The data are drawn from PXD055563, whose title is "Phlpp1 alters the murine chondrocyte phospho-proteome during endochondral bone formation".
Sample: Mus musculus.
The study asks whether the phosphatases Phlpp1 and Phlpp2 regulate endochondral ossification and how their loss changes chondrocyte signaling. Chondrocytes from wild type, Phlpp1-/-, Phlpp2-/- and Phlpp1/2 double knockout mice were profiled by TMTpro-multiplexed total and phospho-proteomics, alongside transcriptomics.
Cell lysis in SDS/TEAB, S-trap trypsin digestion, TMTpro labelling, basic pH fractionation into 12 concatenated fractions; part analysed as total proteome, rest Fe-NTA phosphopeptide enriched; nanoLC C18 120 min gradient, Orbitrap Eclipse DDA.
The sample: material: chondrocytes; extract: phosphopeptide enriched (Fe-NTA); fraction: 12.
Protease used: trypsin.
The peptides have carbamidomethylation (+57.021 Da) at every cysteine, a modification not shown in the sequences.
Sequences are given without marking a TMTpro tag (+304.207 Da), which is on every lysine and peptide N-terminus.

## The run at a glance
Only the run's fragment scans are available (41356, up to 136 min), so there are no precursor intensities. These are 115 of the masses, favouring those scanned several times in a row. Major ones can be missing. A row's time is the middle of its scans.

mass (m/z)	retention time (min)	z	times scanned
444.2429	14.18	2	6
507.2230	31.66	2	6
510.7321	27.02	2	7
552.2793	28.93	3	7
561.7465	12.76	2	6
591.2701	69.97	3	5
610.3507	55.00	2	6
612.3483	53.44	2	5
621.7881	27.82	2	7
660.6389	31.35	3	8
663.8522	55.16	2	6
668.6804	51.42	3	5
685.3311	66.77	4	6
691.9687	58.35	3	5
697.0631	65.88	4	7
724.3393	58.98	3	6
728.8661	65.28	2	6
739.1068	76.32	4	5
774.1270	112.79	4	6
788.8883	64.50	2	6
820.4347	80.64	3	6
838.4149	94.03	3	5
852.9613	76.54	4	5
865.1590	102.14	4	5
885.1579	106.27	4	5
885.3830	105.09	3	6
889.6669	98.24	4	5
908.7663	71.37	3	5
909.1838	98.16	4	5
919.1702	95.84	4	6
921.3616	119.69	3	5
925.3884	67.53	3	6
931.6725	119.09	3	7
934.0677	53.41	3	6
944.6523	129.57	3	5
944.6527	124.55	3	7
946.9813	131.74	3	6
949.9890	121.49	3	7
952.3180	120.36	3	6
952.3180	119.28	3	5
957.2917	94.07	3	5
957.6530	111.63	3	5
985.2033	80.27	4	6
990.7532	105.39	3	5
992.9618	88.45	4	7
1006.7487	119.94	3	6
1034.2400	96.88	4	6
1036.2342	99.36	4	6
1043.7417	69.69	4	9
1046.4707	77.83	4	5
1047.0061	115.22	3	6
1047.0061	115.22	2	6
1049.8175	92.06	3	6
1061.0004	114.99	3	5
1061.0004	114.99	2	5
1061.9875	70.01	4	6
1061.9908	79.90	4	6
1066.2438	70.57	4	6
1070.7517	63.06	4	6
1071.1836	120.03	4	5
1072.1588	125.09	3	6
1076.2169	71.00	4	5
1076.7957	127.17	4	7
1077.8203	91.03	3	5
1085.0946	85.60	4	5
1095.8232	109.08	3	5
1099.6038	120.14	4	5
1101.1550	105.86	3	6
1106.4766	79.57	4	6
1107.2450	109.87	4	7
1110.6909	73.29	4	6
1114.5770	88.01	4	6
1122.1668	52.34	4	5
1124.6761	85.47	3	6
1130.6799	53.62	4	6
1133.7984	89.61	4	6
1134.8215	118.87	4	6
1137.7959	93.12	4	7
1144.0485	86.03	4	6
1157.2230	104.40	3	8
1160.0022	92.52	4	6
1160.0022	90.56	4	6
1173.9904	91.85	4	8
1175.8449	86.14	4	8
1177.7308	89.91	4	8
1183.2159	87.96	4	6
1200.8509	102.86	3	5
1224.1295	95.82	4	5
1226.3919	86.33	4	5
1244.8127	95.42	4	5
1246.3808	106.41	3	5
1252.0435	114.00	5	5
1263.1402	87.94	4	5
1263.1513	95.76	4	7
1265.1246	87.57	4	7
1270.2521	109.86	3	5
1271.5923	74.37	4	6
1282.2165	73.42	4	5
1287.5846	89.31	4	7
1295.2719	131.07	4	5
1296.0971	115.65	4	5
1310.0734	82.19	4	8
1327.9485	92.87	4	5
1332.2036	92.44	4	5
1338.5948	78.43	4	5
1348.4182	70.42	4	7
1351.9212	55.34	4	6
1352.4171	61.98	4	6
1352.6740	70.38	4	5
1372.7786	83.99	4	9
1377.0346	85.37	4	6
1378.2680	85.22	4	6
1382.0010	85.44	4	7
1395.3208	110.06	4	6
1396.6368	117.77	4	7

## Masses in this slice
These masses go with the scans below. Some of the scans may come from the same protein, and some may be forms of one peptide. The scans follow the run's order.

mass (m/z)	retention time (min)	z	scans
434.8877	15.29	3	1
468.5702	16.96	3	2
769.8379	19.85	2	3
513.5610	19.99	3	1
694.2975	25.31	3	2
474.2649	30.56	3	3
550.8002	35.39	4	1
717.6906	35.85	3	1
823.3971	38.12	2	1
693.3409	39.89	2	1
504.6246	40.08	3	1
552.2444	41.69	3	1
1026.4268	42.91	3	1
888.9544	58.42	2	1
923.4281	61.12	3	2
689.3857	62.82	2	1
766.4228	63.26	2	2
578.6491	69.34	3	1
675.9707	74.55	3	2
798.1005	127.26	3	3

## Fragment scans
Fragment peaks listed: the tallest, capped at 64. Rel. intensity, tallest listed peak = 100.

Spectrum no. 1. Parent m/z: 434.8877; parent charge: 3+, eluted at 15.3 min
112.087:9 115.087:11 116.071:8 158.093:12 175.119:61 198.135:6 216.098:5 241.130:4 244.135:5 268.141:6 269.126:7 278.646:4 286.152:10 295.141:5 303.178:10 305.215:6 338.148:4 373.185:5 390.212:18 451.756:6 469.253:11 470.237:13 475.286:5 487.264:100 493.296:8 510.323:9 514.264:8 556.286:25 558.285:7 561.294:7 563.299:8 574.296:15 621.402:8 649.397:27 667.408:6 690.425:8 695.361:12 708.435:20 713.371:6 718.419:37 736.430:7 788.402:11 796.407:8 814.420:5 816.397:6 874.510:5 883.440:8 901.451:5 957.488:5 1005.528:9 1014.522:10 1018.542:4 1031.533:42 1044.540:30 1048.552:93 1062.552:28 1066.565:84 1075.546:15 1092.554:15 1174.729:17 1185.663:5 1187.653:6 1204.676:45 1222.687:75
Putative peptide: STRS[Phospho]PSQR, moderate; else S[Phospho]TRSPSQR, very low
Positional isomers that this scan does not fully resolve.
From: G patch domain-containing protein 8 (Gpatch8, A2A6A1)
Fragment annotation, assuming the first:
- immonium R-NH3, 112.087
- y1-NH3, 158.093
- y1, 175.119
- y4++, 244.135
- y5-H3PO4++, 278.646
- y2-NH3, 286.152
- y2, 303.178
- cleaved tag, 305.215
- y3-NH3, 373.185
- y3, 390.212
- b6-H3PO4++, 451.756
- y4-H2O, 469.253
- y4-NH3, 470.237
- b2-H2O, 475.286
- y4, 487.264
- b2, 493.296
- y5-H3PO4, 556.286
- a3, 621.402
- b3, 649.397
- b4-H3PO4, 718.419
- a4, 788.402
- b4, 816.397

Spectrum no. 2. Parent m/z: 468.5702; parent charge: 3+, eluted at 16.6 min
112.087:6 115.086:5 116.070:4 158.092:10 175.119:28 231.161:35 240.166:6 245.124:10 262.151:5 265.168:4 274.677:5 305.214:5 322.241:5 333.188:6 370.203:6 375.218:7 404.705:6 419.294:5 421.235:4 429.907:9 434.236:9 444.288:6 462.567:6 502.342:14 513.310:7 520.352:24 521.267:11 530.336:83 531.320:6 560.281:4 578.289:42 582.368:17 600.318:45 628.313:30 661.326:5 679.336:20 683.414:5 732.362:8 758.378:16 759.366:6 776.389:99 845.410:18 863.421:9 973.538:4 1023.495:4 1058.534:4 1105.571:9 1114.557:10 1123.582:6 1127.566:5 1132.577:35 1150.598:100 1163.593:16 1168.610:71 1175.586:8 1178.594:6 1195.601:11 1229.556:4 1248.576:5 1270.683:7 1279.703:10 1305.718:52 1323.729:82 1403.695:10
Putative peptide: RS[Phospho]PTGSTASR, very high
From: CLIP-associating protein 1 (Clasp1, A0A087WNW8)
Fragment annotation:
- immonium R-NH3, 112.087
- y1-NH3, 158.092
- y1, 175.119
- b1++, 231.161
- y2-NH3, 245.124
- y2, 262.151
- cleaved tag, 305.214
- y3, 333.188
- b4-H2O++, 404.705
- y4, 434.236
- precursor-H2O+++, 462.567
- y5, 521.267
- b2-H3PO4, 530.336
- y6-H2O, 560.281
- y6, 578.289
- a2, 600.318
- b2, 628.313
- y7-H2O, 661.326
- y7, 679.336
- y8-H2O, 758.378
- y8-NH3, 759.366
- y8, 776.389
- y9-H3PO4, 845.410
- b7-H3PO4, 973.538
- precursor, 1403.695

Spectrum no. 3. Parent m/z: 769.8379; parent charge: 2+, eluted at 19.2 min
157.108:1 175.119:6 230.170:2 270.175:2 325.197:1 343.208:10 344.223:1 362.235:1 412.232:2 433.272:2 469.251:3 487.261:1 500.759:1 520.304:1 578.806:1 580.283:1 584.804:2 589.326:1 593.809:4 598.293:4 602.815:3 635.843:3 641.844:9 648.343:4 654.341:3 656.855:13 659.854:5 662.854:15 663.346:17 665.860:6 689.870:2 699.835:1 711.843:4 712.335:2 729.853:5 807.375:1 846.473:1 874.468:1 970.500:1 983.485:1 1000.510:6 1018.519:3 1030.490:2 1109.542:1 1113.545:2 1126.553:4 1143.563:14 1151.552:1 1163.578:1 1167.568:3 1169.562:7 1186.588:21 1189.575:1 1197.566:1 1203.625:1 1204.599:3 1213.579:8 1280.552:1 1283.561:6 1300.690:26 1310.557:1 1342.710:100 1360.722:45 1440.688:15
Putative peptide: GASS[Phospho]REGS[Phospho]PAR, high
From: BAG family molecular chaperone regulator 3 (Bag3, Q9JLV1)
Fragment annotation:
- y1-H2O, 157.108
- y1, 175.119
- y3-H2O, 325.197
- y3, 343.208
- b1, 362.235
- y4-H3PO4, 412.232
- b2, 433.272
- y5-H3PO4, 469.251
- b3, 520.304
- b4-H3PO4, 589.326
- y6-H3PO4, 598.293
- b6-H3PO4, 874.468

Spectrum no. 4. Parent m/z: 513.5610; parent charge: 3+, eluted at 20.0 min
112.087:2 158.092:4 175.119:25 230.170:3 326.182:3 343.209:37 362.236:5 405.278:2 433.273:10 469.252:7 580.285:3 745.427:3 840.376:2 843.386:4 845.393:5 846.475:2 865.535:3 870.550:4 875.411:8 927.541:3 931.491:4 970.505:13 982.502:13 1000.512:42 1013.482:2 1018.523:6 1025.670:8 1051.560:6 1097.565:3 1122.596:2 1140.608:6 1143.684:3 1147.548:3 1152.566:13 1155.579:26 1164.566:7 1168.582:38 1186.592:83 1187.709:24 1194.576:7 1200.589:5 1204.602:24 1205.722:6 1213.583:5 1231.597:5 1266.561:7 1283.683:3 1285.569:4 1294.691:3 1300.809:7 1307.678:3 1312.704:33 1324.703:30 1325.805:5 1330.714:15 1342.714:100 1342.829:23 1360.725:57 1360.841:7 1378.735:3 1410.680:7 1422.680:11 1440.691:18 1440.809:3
Putative peptide: GAS[Phospho]SREGS[Phospho]PAR, low; else GASS[Phospho]REGS[Phospho]PAR, low
Positional isomers that this scan does not fully resolve.
From: BAG family molecular chaperone regulator 3 (Bag3, Q9JLV1)
Fragment annotation, assuming the first:
- immonium R-NH3, 112.087
- y1-NH3, 158.092
- y1, 175.119
- y3-NH3, 326.182
- y3, 343.209
- b1, 362.236
- a2, 405.278
- b2, 433.273
- y5-H3PO4, 469.252
- b5-H3PO4, 745.427
- b7-H3PO4, 931.491
- b10-H3PO4, 1266.561

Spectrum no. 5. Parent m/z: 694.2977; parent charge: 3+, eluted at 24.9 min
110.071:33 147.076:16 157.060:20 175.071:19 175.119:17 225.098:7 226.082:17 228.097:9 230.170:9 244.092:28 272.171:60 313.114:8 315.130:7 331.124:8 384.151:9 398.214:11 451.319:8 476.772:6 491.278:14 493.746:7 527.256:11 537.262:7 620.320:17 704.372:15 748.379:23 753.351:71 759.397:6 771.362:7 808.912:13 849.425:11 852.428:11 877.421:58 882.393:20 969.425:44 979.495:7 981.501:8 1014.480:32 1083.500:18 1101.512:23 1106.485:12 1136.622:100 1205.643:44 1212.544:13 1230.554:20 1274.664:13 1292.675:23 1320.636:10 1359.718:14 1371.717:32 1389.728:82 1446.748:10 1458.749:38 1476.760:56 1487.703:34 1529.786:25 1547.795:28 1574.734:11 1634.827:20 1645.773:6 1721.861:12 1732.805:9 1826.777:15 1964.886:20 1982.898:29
Putative peptide: GEEQEHSEPEEGS[Phospho]PR, very high
From: G patch domain-containing protein 8 (Gpatch8, A2A6A1)
Fragment annotation:
- immonium H, 110.071
- y1, 175.119
- y2, 272.171
- y4-H3PO4, 398.214
- b2, 491.278
- y5-H3PO4, 527.256
- b3, 620.320
- b4, 748.379
- y7-H3PO4, 753.351
- a5, 849.425
- b5, 877.421
- y8-H3PO4, 882.393
- y9-H3PO4, 969.425
- b6, 1014.480
- b7-H2O, 1083.500
- b7, 1101.512
- y10-H3PO4, 1106.485
- b8-H2O, 1212.544
- b8, 1230.554

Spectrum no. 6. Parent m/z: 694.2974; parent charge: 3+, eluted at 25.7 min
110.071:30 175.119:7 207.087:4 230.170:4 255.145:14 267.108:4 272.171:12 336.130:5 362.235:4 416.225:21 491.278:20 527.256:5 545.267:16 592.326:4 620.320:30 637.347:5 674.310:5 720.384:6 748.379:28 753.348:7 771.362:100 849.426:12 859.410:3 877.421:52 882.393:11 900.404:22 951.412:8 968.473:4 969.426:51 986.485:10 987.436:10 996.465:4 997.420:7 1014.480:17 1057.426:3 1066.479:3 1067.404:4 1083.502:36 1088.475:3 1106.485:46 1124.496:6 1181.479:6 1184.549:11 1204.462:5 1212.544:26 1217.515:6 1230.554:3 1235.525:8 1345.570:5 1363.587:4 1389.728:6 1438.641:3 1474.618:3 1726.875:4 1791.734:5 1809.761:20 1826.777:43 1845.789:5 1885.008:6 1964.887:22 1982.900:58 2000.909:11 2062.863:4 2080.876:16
Same precursor as scan 5. A modification may sit on another residue here, which would move the fragments between the two sites. Recurring here: scan 5's b2, b3, b4, b5, b6, y1 and y2.
Putative peptide: GEEQEHS[Phospho]EPEEGSPR, very high
From: G patch domain-containing protein 8 (Gpatch8, A2A6A1)
Fragment annotation:
- immonium H, 110.071
- y1, 175.119
- y2-NH3, 255.145
- internal-EH, 267.108
- y2, 272.171
- b1, 362.235
- y4, 416.225
- b2, 491.278
- y5-H2O, 527.256
- y5, 545.267
- a3, 592.326
- b3, 620.320
- y6, 674.310
- a4, 720.384
- b4, 748.379
- y7-H2O, 753.348
- y7, 771.362
- a5, 849.426
- b5-H2O, 859.410
- b5, 877.421
- y8-H2O, 882.393
- y8, 900.404
- y9-H3PO4, 969.426
- a6, 986.485
- b6-H2O, 996.465
- b6, 1014.480
- y9, 1067.404
- b7-H3PO4, 1083.502
- y10-H3PO4, 1106.485
- b7, 1181.479
- y10, 1204.462
- b8-H3PO4, 1212.544
- y11-H3PO4, 1235.525
- y12-H3PO4, 1363.587
- b10-H3PO4, 1438.641
- precursor, 2080.876

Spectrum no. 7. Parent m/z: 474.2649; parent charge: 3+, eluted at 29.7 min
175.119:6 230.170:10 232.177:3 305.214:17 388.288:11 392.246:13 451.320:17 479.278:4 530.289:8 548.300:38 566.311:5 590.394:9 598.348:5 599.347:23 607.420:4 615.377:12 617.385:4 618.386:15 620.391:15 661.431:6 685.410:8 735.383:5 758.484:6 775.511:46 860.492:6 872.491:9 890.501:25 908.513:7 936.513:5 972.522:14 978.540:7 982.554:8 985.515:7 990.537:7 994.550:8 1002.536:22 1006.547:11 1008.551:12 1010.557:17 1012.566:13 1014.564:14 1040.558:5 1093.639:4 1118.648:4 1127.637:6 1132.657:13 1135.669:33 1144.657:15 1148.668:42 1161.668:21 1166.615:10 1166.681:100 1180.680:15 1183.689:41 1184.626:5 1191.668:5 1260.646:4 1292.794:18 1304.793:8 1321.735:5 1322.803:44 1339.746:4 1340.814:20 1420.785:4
Putative peptide: SSS[Phospho]PARK, high
From: ATPase WRNIP1 (Wrnip1, Q91XU0) (or a close relative)
Fragment annotation:
- cleaved tag, 305.214
- b1, 392.246
- y1, 451.320
- b2, 479.278
- b3-H3PO4, 548.300
- y2-NH3, 590.394
- y2, 607.420
- y3-NH3, 661.431
- y4-NH3, 758.484
- y4, 775.511
- b6-H3PO4, 872.491
- precursor, 1420.785

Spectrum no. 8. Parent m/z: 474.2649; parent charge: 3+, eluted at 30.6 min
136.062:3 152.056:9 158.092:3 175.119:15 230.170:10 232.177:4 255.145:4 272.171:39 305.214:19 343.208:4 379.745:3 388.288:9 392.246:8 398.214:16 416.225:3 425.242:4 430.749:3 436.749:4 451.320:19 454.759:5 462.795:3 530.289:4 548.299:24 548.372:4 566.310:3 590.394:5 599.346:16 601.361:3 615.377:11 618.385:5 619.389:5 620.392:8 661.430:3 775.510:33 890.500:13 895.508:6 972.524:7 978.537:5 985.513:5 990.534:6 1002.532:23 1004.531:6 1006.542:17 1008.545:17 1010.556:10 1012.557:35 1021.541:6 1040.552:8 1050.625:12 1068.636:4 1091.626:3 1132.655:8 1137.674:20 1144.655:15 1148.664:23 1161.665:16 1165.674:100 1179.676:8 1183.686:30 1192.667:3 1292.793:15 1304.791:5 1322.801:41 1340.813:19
Putative peptide: SSS[Phospho]PARK, low; else SS[Phospho]SPARK, very low
Positional isomers that this scan does not fully resolve.
From: ATPase WRNIP1 (Wrnip1, Q91XU0) (or a close relative), if the peptide is right
Fragment annotation, assuming the first:
- cleaved tag, 305.214
- y4-NH3++, 379.745
- b1, 392.246
- b6-H3PO4++, 436.749
- y1, 451.320
- b3-H3PO4, 548.299
- y2-NH3, 590.394
- y3-NH3, 661.430
- y4, 775.510

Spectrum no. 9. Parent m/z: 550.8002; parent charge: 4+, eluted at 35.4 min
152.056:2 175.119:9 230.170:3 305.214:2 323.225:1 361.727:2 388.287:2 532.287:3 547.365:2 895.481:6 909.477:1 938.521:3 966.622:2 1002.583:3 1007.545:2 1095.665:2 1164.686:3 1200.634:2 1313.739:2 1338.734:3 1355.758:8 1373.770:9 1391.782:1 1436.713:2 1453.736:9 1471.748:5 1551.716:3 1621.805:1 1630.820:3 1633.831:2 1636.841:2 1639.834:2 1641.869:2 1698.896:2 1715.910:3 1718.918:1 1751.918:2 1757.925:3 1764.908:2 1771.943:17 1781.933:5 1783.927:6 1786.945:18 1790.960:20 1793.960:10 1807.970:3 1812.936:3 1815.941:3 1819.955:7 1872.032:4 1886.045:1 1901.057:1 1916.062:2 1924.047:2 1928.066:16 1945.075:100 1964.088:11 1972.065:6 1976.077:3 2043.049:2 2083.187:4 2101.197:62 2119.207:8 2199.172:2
Putative peptide: GATKES[Phospho]SEKDR, high
From: RNA-binding protein with serine-rich domain 1 (Rnps1, Q99M28)
Fragment annotation:
- y1, 175.119
- cleaved tag, 305.214
- y3++, 361.727
- y5, 938.521
- b4, 966.622
- y6-H3PO4, 1007.545
- b5, 1095.665
- b6-H3PO4, 1164.686

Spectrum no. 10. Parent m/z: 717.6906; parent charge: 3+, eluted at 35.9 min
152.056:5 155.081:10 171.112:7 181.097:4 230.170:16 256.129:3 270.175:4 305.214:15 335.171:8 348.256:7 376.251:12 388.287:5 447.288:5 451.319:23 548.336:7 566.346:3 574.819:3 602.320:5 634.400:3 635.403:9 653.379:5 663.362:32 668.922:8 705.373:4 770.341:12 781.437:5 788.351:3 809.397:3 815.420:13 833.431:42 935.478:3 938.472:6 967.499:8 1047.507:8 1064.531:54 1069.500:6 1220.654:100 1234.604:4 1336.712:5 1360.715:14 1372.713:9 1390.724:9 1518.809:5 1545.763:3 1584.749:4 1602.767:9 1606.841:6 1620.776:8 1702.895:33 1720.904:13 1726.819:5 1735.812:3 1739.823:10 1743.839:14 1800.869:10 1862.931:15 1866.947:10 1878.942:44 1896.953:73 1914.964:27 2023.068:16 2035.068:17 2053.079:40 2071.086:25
Putative peptide: AATDST[Phospho]PRGEQSDK, high; else AATDS[Phospho]TPRGEQSDK, very low
Positional isomers that this scan does not fully resolve.
From: Jupiter microtubule associated homolog 2 (Jpt2, Q6PGH2)
Fragment annotation, assuming the first:
- cleaved tag, 305.214
- a1, 348.256
- b1, 376.251
- b2, 447.288
- y1, 451.319
- b3, 548.336
- y2, 566.346
- y8-NH3++, 602.320
- y3, 653.379
- b4, 663.362
- y4, 781.437
- b6-H3PO4, 833.431
- y6, 967.499
- y8, 1220.654
- y10-H3PO4, 1390.724
- b13-H3PO4, 1602.767

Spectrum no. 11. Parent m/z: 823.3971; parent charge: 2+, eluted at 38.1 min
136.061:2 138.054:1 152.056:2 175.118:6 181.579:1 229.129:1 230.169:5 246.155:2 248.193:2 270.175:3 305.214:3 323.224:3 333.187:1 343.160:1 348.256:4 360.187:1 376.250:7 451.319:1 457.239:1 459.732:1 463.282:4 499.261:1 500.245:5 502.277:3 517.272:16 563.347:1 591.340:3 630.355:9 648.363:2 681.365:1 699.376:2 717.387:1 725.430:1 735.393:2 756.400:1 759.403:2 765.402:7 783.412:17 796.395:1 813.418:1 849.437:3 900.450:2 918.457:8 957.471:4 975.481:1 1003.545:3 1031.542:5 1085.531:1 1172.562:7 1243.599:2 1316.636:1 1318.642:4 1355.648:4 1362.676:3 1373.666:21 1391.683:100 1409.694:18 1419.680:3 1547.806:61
Putative peptide: ASQGSNS[Phospho]LPSSAR, very high
From: Disks large homolog 5 (Dlg5, E9Q9R9)
Fragment annotation:
- y1, 175.118
- y2-NH3, 229.129
- y2, 246.155
- cleaved tag, 305.214
- y3, 333.187
- internal-PSSA, 343.160
- a1, 348.256
- b1, 376.250
- b2, 463.282
- y5-H2O, 499.261
- y5-NH3, 500.245
- y5, 517.272
- a3, 563.347
- b3, 591.340
- y6, 630.355
- b4, 648.363
- y7-H3PO4, 699.376
- b5-H2O, 717.387
- b5, 735.393
- y8-H3PO4, 813.418
- b6, 849.437
- y9-H3PO4, 900.450
- b7-H3PO4, 918.457
- y10-H3PO4, 957.471
- b8-H3PO4, 1031.542
- y11-H3PO4, 1085.531
- y12-H3PO4, 1172.562

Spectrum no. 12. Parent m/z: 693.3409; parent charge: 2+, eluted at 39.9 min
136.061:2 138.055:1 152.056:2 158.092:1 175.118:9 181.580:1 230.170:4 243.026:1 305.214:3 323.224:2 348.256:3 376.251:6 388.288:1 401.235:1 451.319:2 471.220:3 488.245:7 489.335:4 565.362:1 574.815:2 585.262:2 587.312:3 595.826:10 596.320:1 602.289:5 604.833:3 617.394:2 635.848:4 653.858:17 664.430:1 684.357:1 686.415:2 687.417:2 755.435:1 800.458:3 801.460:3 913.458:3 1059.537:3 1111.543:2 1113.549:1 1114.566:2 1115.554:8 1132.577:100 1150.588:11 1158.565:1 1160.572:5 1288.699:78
Putative peptide: ALQS[Phospho]NPSER, high
From: Tumor-associated glycoprotein E4 (Pvr, Q60977)
Fragment annotation:
- y1-NH3, 158.092
- y1, 175.118
- cleaved tag, 305.214
- a1, 348.256
- b1, 376.251
- y4-NH3, 471.220
- y4, 488.245
- b2, 489.335
- y5-NH3, 585.262
- y5, 602.289
- b3, 617.394
- b4-H3PO4, 686.415
- b5-H3PO4, 800.458

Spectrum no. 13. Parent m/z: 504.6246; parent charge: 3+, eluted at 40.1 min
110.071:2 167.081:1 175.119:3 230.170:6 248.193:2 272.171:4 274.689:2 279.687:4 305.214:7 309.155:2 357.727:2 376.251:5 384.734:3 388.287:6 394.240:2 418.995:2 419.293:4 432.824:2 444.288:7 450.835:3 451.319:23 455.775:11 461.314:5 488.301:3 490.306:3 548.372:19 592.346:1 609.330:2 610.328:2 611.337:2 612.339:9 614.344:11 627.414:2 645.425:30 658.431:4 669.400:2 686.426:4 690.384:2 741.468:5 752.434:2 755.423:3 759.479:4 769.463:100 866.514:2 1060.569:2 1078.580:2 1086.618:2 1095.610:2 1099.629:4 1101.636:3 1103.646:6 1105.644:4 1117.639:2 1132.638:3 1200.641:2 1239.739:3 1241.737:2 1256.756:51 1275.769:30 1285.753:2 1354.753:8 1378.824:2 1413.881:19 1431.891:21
Putative peptide: RPQT[Phospho]PPK, very high
From: Disks large homolog 5 (Dlg5, E9Q9R9)
Fragment annotation:
- y2++, 274.689
- b2++, 279.687
- cleaved tag, 305.214
- y1, 451.319
- b1, 461.314
- y2, 548.372
- y3-H2O, 627.414
- y3, 645.425
- a3, 658.431
- b3-NH3, 669.400
- b3, 686.426
- b4-H3PO4, 769.463
- b5-H3PO4, 866.514

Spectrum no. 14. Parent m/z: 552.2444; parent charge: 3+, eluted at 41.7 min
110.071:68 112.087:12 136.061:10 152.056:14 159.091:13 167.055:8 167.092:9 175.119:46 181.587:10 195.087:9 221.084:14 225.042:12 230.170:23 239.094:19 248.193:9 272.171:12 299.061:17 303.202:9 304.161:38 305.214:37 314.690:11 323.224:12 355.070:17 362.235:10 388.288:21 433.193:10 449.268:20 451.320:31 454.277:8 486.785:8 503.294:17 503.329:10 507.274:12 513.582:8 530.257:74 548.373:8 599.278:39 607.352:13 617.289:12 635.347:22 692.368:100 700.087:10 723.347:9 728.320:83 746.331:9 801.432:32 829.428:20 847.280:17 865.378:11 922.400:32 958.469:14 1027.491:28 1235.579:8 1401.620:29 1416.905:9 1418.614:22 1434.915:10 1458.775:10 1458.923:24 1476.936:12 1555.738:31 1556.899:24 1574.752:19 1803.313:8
Putative peptide: GSWGHES[Phospho]PEER, very high
From: G patch domain-containing protein 8 (Gpatch8, A2A6A1)
Fragment annotation:
- immonium H, 110.071
- immonium R-NH3, 112.087
- immonium W, 159.091
- internal-GH-CO, 167.092
- y1, 175.119
- internal-GH, 195.087
- y2, 304.161
- cleaved tag, 305.214
- b1, 362.235
- y7-H3PO4++, 433.193
- b2, 449.268
- y4, 530.257
- y5-H3PO4, 599.278
- a3, 607.352
- b3, 635.347
- b4, 692.368
- y6-H3PO4, 728.320
- a5, 801.432
- b5, 829.428
- y7-H3PO4, 865.378
- y8-H3PO4, 922.400
- b6, 958.469
- b7-H3PO4, 1027.491

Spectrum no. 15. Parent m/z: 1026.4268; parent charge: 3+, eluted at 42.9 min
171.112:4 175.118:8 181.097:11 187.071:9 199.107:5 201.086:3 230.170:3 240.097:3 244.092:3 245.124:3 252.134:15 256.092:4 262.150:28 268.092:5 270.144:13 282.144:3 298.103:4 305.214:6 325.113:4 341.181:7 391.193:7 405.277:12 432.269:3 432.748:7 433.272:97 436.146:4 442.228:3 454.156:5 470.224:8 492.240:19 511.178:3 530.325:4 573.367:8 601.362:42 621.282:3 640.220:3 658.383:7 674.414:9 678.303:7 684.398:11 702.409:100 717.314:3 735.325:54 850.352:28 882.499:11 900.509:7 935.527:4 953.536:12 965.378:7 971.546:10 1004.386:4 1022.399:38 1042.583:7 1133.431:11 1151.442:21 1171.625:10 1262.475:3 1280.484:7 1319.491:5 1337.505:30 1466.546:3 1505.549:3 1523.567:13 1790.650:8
Putative peptide: QPATPTAAES[Phospho]SEGEGEEGDDGGETESR, low; else QPATPTAAESS[Phospho]EGEGEEGDDGGETESR, low
Positional isomers that this scan does not fully resolve.
From: ATPase WRNIP1 (Wrnip1, Q91XU0)
Fragment annotation, assuming the first:
- internal-TP-CO, 171.112
- y1, 175.118
- internal-TP-H2O, 181.097
- internal-EG, 187.071
- internal-TP, 199.107
- internal-AE, 201.086
- internal-GEG, 244.092
- y2-NH3, 245.124
- internal-PAT-H2O, 252.134
- y2, 262.150
- internal-PAT, 270.144
- cleaved tag, 305.214
- internal-PTAA, 341.181
- y3, 391.193
- a1, 405.277
- b1, 433.272
- internal-PTAAE, 470.224
- y4, 492.240
- b2, 530.325
- a3, 573.367
- b3, 601.362
- y5, 621.282
- a4, 674.414
- y6, 678.303
- b4-H2O, 684.398
- b4, 702.409
- y7-H2O, 717.314
- y7, 735.325
- y8, 850.352
- b6-H2O, 882.499
- b6, 900.509
- b7-H2O, 953.536
- y9, 965.378
- b7, 971.546
- y10-H2O, 1004.386
- y10, 1022.399
- b8, 1042.583
- y11-H2O, 1133.431
- y11, 1151.442
- b9, 1171.625
- y12-H2O, 1262.475
- y12, 1280.484
- y13-H2O, 1319.491
- y13, 1337.505
- y14, 1466.546
- y15-H2O, 1505.549
- y15, 1523.567

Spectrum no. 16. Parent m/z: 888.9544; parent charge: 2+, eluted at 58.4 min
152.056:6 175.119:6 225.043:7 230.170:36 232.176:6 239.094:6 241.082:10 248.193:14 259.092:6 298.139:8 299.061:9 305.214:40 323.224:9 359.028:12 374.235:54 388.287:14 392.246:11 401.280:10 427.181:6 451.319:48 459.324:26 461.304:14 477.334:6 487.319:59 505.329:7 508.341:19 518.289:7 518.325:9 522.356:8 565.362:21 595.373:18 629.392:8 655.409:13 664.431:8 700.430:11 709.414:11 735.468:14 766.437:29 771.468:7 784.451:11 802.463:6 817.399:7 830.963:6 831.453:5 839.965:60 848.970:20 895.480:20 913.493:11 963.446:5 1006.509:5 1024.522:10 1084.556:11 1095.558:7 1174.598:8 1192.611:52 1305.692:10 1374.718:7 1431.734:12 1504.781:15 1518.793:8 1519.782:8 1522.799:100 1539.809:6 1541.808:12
Putative peptide: S[Phospho]LPAEEGNSGK, very high
From: G patch domain-containing protein 8 (Gpatch8, A2A6A1)
Fragment annotation:
- internal-PAE, 298.139
- cleaved tag, 305.214
- internal-PAEE, 427.181
- y1, 451.319
- b2-H3PO4, 487.319
- y2, 508.341
- y3, 595.373
- b4-H3PO4, 655.409
- y4, 709.414
- y5, 766.437
- b5-H3PO4, 784.451
- precursor-H3PO4++, 839.965
- y6, 895.480
- b6-H3PO4, 913.493
- y7-H2O, 1006.509
- y7, 1024.522
- b8-H3PO4, 1084.556
- y8, 1095.558
- y9-H2O, 1174.598
- y9, 1192.611
- y10, 1305.692

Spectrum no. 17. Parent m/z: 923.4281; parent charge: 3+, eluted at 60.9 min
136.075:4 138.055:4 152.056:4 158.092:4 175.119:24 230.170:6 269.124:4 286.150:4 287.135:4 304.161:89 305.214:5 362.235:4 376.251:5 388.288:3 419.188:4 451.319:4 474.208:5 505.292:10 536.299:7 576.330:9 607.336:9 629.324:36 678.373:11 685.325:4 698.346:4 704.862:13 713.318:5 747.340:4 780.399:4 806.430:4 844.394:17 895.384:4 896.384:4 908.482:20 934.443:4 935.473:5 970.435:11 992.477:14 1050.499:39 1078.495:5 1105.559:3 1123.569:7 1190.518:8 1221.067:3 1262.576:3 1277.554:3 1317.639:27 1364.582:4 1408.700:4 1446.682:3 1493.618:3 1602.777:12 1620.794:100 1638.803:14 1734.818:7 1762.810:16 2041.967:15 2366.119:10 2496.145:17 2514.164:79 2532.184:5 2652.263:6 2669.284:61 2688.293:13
Putative peptide: GSSAAQEDPDRESQPLS[Phospho]PLDER, very high
From: MAGE-like protein 2 (Magel2, Q9QZ04)
Fragment annotation:
- y1-NH3, 158.092
- y1, 175.119
- y2-H2O, 286.150
- y2-NH3, 287.135
- y2, 304.161
- cleaved tag, 305.214
- b1, 362.235
- y3, 419.188
- b3, 536.299
- b4, 607.336
- y5, 629.324
- b5, 678.373
- y6-H3PO4, 698.346
- y12-H3PO4++, 704.862
- internal-PDRESQ, 713.318
- b6, 806.430
- y8-H3PO4, 908.482
- b7, 935.473
- b8, 1050.499
- y10-H3PO4, 1123.569
- b10, 1262.576
- y14-H3PO4, 1620.794
- a14, 1734.818
- b14, 1762.810
- b17-H3PO4, 2041.967

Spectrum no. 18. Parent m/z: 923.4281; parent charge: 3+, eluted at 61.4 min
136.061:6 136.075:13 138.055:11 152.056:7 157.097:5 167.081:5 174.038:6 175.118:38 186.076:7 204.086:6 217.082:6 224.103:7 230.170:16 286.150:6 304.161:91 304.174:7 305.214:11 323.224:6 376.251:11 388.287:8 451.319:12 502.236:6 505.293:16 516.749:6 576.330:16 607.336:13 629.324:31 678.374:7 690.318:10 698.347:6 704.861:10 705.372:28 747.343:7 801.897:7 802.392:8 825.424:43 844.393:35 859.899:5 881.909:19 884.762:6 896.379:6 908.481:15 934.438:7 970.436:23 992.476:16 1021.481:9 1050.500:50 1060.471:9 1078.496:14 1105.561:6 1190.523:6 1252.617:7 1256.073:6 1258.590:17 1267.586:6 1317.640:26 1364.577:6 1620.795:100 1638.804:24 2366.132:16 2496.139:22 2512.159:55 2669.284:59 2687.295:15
The same precursor as scan 17. Recurring here: scan 17's b4, b5, b8, y1, y2 and y5.
Putative peptide: GSSAAQEDPDRESQPLS[Phospho]PLDER, high
From: MAGE-like protein 2 (Magel2, Q9QZ04)
Fragment annotation:
- y1, 175.118
- y2-H2O, 286.150
- y2, 304.161
- cleaved tag, 305.214
- b4, 607.336
- y5, 629.324
- b5, 678.374
- y6-H3PO4, 698.347
- y12-H3PO4++, 704.861
- b14++, 881.909
- y8-H3PO4, 908.481
- b17-H3PO4++, 1021.481
- b8, 1050.500
- y11-H3PO4, 1252.617
- y14-H3PO4, 1620.795

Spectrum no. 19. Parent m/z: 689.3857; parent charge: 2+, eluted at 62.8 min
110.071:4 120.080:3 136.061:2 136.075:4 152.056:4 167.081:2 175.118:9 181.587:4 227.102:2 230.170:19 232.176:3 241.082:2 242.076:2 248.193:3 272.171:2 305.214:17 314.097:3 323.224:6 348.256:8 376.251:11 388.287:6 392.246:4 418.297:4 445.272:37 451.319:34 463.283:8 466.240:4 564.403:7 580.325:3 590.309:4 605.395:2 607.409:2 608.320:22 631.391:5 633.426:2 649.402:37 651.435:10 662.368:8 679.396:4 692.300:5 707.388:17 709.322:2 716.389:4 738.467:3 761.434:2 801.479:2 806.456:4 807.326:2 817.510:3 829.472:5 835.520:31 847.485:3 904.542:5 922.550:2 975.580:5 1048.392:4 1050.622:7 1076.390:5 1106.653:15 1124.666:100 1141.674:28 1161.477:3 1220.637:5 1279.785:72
Putative peptide: AS[Phospho]PSSLK, low; else AS[Phospho]PSSIK, low
I/L variants: identical fragment masses.
From: Zinc finger protein 37 (Zfp37, P17141) (or a close relative)
Fragment annotation, assuming the first:
- cleaved tag, 305.214
- a1, 348.256
- b1, 376.251
- b2-H3PO4, 445.272
- y1, 451.319
- y2, 564.403
- y3-H2O, 633.426
- y3, 651.435
- b4-H2O, 709.322
- b5-H3PO4, 716.389
- y4, 738.467
- y5-H2O, 817.510
- b6-H3PO4, 829.472
- y5, 835.520
- y6-H3PO4, 904.542

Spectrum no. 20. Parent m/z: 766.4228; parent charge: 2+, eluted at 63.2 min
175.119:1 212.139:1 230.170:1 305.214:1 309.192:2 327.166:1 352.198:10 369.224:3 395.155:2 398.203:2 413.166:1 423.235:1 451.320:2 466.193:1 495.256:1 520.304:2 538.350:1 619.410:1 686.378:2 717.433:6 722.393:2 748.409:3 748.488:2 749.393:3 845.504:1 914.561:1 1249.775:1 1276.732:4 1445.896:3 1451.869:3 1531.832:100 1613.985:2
Putative peptide: SGAPS[Phospho]PLSK, high
From: Clathrin coat assembly protein AP180 (Snap91, Q61548)
Fragment annotation:
- cleaved tag, 305.214
- y1, 451.320
- b3, 520.304
- y2, 538.350
- b5-H3PO4, 686.378
- precursor-H3PO4++, 717.433
- y4, 748.488
- y6-H3PO4, 914.561
- precursor, 1531.832

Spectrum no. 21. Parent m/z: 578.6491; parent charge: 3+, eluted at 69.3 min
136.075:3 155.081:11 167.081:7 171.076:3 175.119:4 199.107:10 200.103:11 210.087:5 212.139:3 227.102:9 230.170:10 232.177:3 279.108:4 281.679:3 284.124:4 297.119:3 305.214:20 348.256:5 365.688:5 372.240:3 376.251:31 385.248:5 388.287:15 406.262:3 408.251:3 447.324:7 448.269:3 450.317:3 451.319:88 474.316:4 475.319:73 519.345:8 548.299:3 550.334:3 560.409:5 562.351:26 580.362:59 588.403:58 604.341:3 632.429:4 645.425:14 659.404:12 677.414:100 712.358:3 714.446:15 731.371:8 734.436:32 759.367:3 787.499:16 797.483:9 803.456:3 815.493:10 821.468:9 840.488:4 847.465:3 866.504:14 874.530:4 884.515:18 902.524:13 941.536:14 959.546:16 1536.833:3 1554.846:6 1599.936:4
Putative peptide: AVLGS[Phospho]TSGPEK, high; else AVLGST[Phospho]SGPEK, very low
Positional isomers that this scan does not fully resolve.
From: Disks large homolog 5 (Dlg5, E9Q9R9)
Fragment annotation, assuming the first:
- internal-GP, 155.081
- internal-PE-CO, 199.107
- internal-PE, 227.102
- y2-H2O++, 281.679
- internal-GPE, 284.124
- cleaved tag, 305.214
- a1, 348.256
- b1, 376.251
- a2, 447.324
- y1, 451.319
- b2, 475.319
- a3, 560.409
- y2-H2O, 562.351
- y2, 580.362
- b3, 588.403
- b4, 645.425
- y3-H2O, 659.404
- y3, 677.414
- b5-H3PO4, 714.446
- y4, 734.436
- y5-H2O, 803.456
- b6-H3PO4, 815.493
- y5, 821.468
- b7-H3PO4, 902.524
- b8-H3PO4, 959.546

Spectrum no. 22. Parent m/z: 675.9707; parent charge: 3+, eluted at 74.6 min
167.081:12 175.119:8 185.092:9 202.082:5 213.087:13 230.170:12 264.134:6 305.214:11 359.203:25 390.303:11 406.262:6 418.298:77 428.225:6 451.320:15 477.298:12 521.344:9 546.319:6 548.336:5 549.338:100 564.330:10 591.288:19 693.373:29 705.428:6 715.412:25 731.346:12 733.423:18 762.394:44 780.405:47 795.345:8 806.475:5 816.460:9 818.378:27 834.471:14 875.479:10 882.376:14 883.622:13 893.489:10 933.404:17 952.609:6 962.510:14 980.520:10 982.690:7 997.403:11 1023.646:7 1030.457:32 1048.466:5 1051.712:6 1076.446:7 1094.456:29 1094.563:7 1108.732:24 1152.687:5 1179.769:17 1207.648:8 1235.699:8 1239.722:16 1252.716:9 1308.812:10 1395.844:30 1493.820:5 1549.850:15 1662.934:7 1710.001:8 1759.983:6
Putative peptide: LMPSTPDSGM[Oxidation]YS[Phospho]PSR, very high
From: AT-rich interactive domain-containing protein 1A (Arid1a, A2BH40)
Fragment annotation:
- y1, 175.119
- cleaved tag, 305.214
- y3, 359.203
- a1, 390.303
- b1, 418.298
- y4-H3PO4, 428.225
- a2, 521.344
- b2, 549.338
- y5-H3PO4, 591.288
- a4, 705.428
- b4-H2O, 715.412
- b4, 733.423
- y7-H3PO4, 795.345
- a5, 806.475
- b5-H2O, 816.460
- b5, 834.471
- y8-H3PO4, 882.376
- y9-H3PO4, 997.403
- y10-H3PO4, 1094.456

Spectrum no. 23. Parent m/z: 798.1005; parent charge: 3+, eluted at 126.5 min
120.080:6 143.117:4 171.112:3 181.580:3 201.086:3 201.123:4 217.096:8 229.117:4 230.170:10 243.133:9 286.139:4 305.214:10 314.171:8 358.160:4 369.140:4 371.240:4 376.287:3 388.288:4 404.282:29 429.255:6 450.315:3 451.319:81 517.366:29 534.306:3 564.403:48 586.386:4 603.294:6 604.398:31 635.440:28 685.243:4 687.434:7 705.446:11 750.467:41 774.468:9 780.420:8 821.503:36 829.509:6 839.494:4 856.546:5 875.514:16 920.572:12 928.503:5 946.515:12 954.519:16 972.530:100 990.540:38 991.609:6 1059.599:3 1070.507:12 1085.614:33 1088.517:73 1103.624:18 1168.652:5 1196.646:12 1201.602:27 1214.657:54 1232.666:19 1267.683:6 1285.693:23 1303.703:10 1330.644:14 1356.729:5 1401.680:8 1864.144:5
Putative peptide: VLSTS[Phospho]TDLEAAVADALK, high; else VLSTST[Phospho]DLEAAVADALK, very low
Positional isomers that this scan does not fully resolve.
From: a variant or close relative of CLIP-associating protein 1 (Clasp1, A0A087WNW8)
Fragment annotation, assuming the first:
- internal-AV-CO, 143.117
- internal-AV, 171.112
- internal-EA, 201.086
- internal-LS, 201.123
- internal-DL, 229.117
- internal-LE, 243.133
- internal-VAD, 286.139
- cleaved tag, 305.214
- internal-LEA, 314.171
- internal-DLE, 358.160
- a1, 376.287
- b1, 404.282
- y1, 451.319
- b2, 517.366
- y2, 564.403
- b3-H2O, 586.386
- b3, 604.398
- y3, 635.440
- b4-H2O, 687.434
- b4, 705.446
- y4, 750.467
- b5-H3PO4, 774.468
- y5, 821.503
- b6-H3PO4, 875.514
- y6, 920.572
- b7-H3PO4, 990.540
- y7, 991.609
- b7-H2O, 1070.507
- b7, 1088.517
- b8-H3PO4, 1103.624
- precursor++, 1196.646
- b8, 1201.602
- b9-H3PO4, 1232.666
- b10-H3PO4, 1303.703
- b9, 1330.644
- b10, 1401.680

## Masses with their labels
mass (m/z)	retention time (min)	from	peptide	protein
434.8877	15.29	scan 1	STRS[Phospho]PSQR (site uncertain)	Gpatch8
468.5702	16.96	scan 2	RS[Phospho]PTGSTASR	Clasp1
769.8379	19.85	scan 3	GASS[Phospho]REGS[Phospho]PAR	Bag3
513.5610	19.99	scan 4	GAS[Phospho]SREGS[Phospho]PAR (site uncertain)	Bag3
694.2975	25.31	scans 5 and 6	GEEQEHS[Phospho]EPEEGSPR	Gpatch8
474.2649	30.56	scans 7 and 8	SSS[Phospho]PARK	Wrnip1 (or a close relative)
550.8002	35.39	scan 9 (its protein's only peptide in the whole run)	GATKES[Phospho]SEKDR	Rnps1 (rests on one peptide)
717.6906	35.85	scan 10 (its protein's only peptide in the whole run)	AATDST[Phospho]PRGEQSDK (site uncertain)	Jpt2 (rests on one peptide)
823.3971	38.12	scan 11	ASQGSNS[Phospho]LPSSAR	Dlg5
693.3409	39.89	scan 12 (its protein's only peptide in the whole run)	ALQS[Phospho]NPSER	Pvr (rests on one peptide)
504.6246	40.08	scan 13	RPQT[Phospho]PPK	Dlg5
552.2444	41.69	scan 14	GSWGHES[Phospho]PEER	Gpatch8
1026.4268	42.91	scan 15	QPATPTAAES[Phospho]SEGEGEEGDDGGETESR (site uncertain)	Wrnip1
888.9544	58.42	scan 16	S[Phospho]LPAEEGNSGK	Gpatch8
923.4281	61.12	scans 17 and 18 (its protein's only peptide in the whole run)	GSSAAQEDPDRESQPLS[Phospho]PLDER	Magel2 (rests on one peptide)
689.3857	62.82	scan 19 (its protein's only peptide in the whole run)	AS[Phospho]PSSLK (I or L uncertain)	Zfp37 (or a close relative) (rests on one peptide)
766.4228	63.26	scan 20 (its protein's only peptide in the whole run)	SGAPS[Phospho]PLSK	Snap91 (rests on one peptide)
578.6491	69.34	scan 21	AVLGS[Phospho]TSGPEK (site uncertain)	Dlg5
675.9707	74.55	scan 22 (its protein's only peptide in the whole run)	LMPSTPDSGM[Oxidation]YS[Phospho]PSR	Arid1a (rests on one peptide)
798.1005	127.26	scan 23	VLSTS[Phospho]TDLEAAVADALK (site uncertain)	a variant or close relative of Clasp1

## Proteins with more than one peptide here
- Scans 1, 5, 6, 14 and 16: 4 peptides of G patch domain-containing protein 8 (Gpatch8, A2A6A1). These scans cover residues 753-763, 999-1006, 1012-1022 and 1173-1187 of its 1505 residues.
- Scans 2 and 23: 2 peptides of CLIP-associating protein 1 (Clasp1, A0A087WNW8) or of its close relatives.
- Scans 7 and 15: 2 peptides of ATPase WRNIP1 (Wrnip1, Q91XU0). These scans cover residues 82-108 and 131-137 of its 660 residues. 1 of the peptides could also come from a close relative. Scan 8 may belong here too.
- Scans 11, 13 and 21: 3 peptides of Disks large homolog 5 (Dlg5, E9Q9R9). These scans cover residues 950-960, 981-987 and 1248-1260 of its 1921 residues.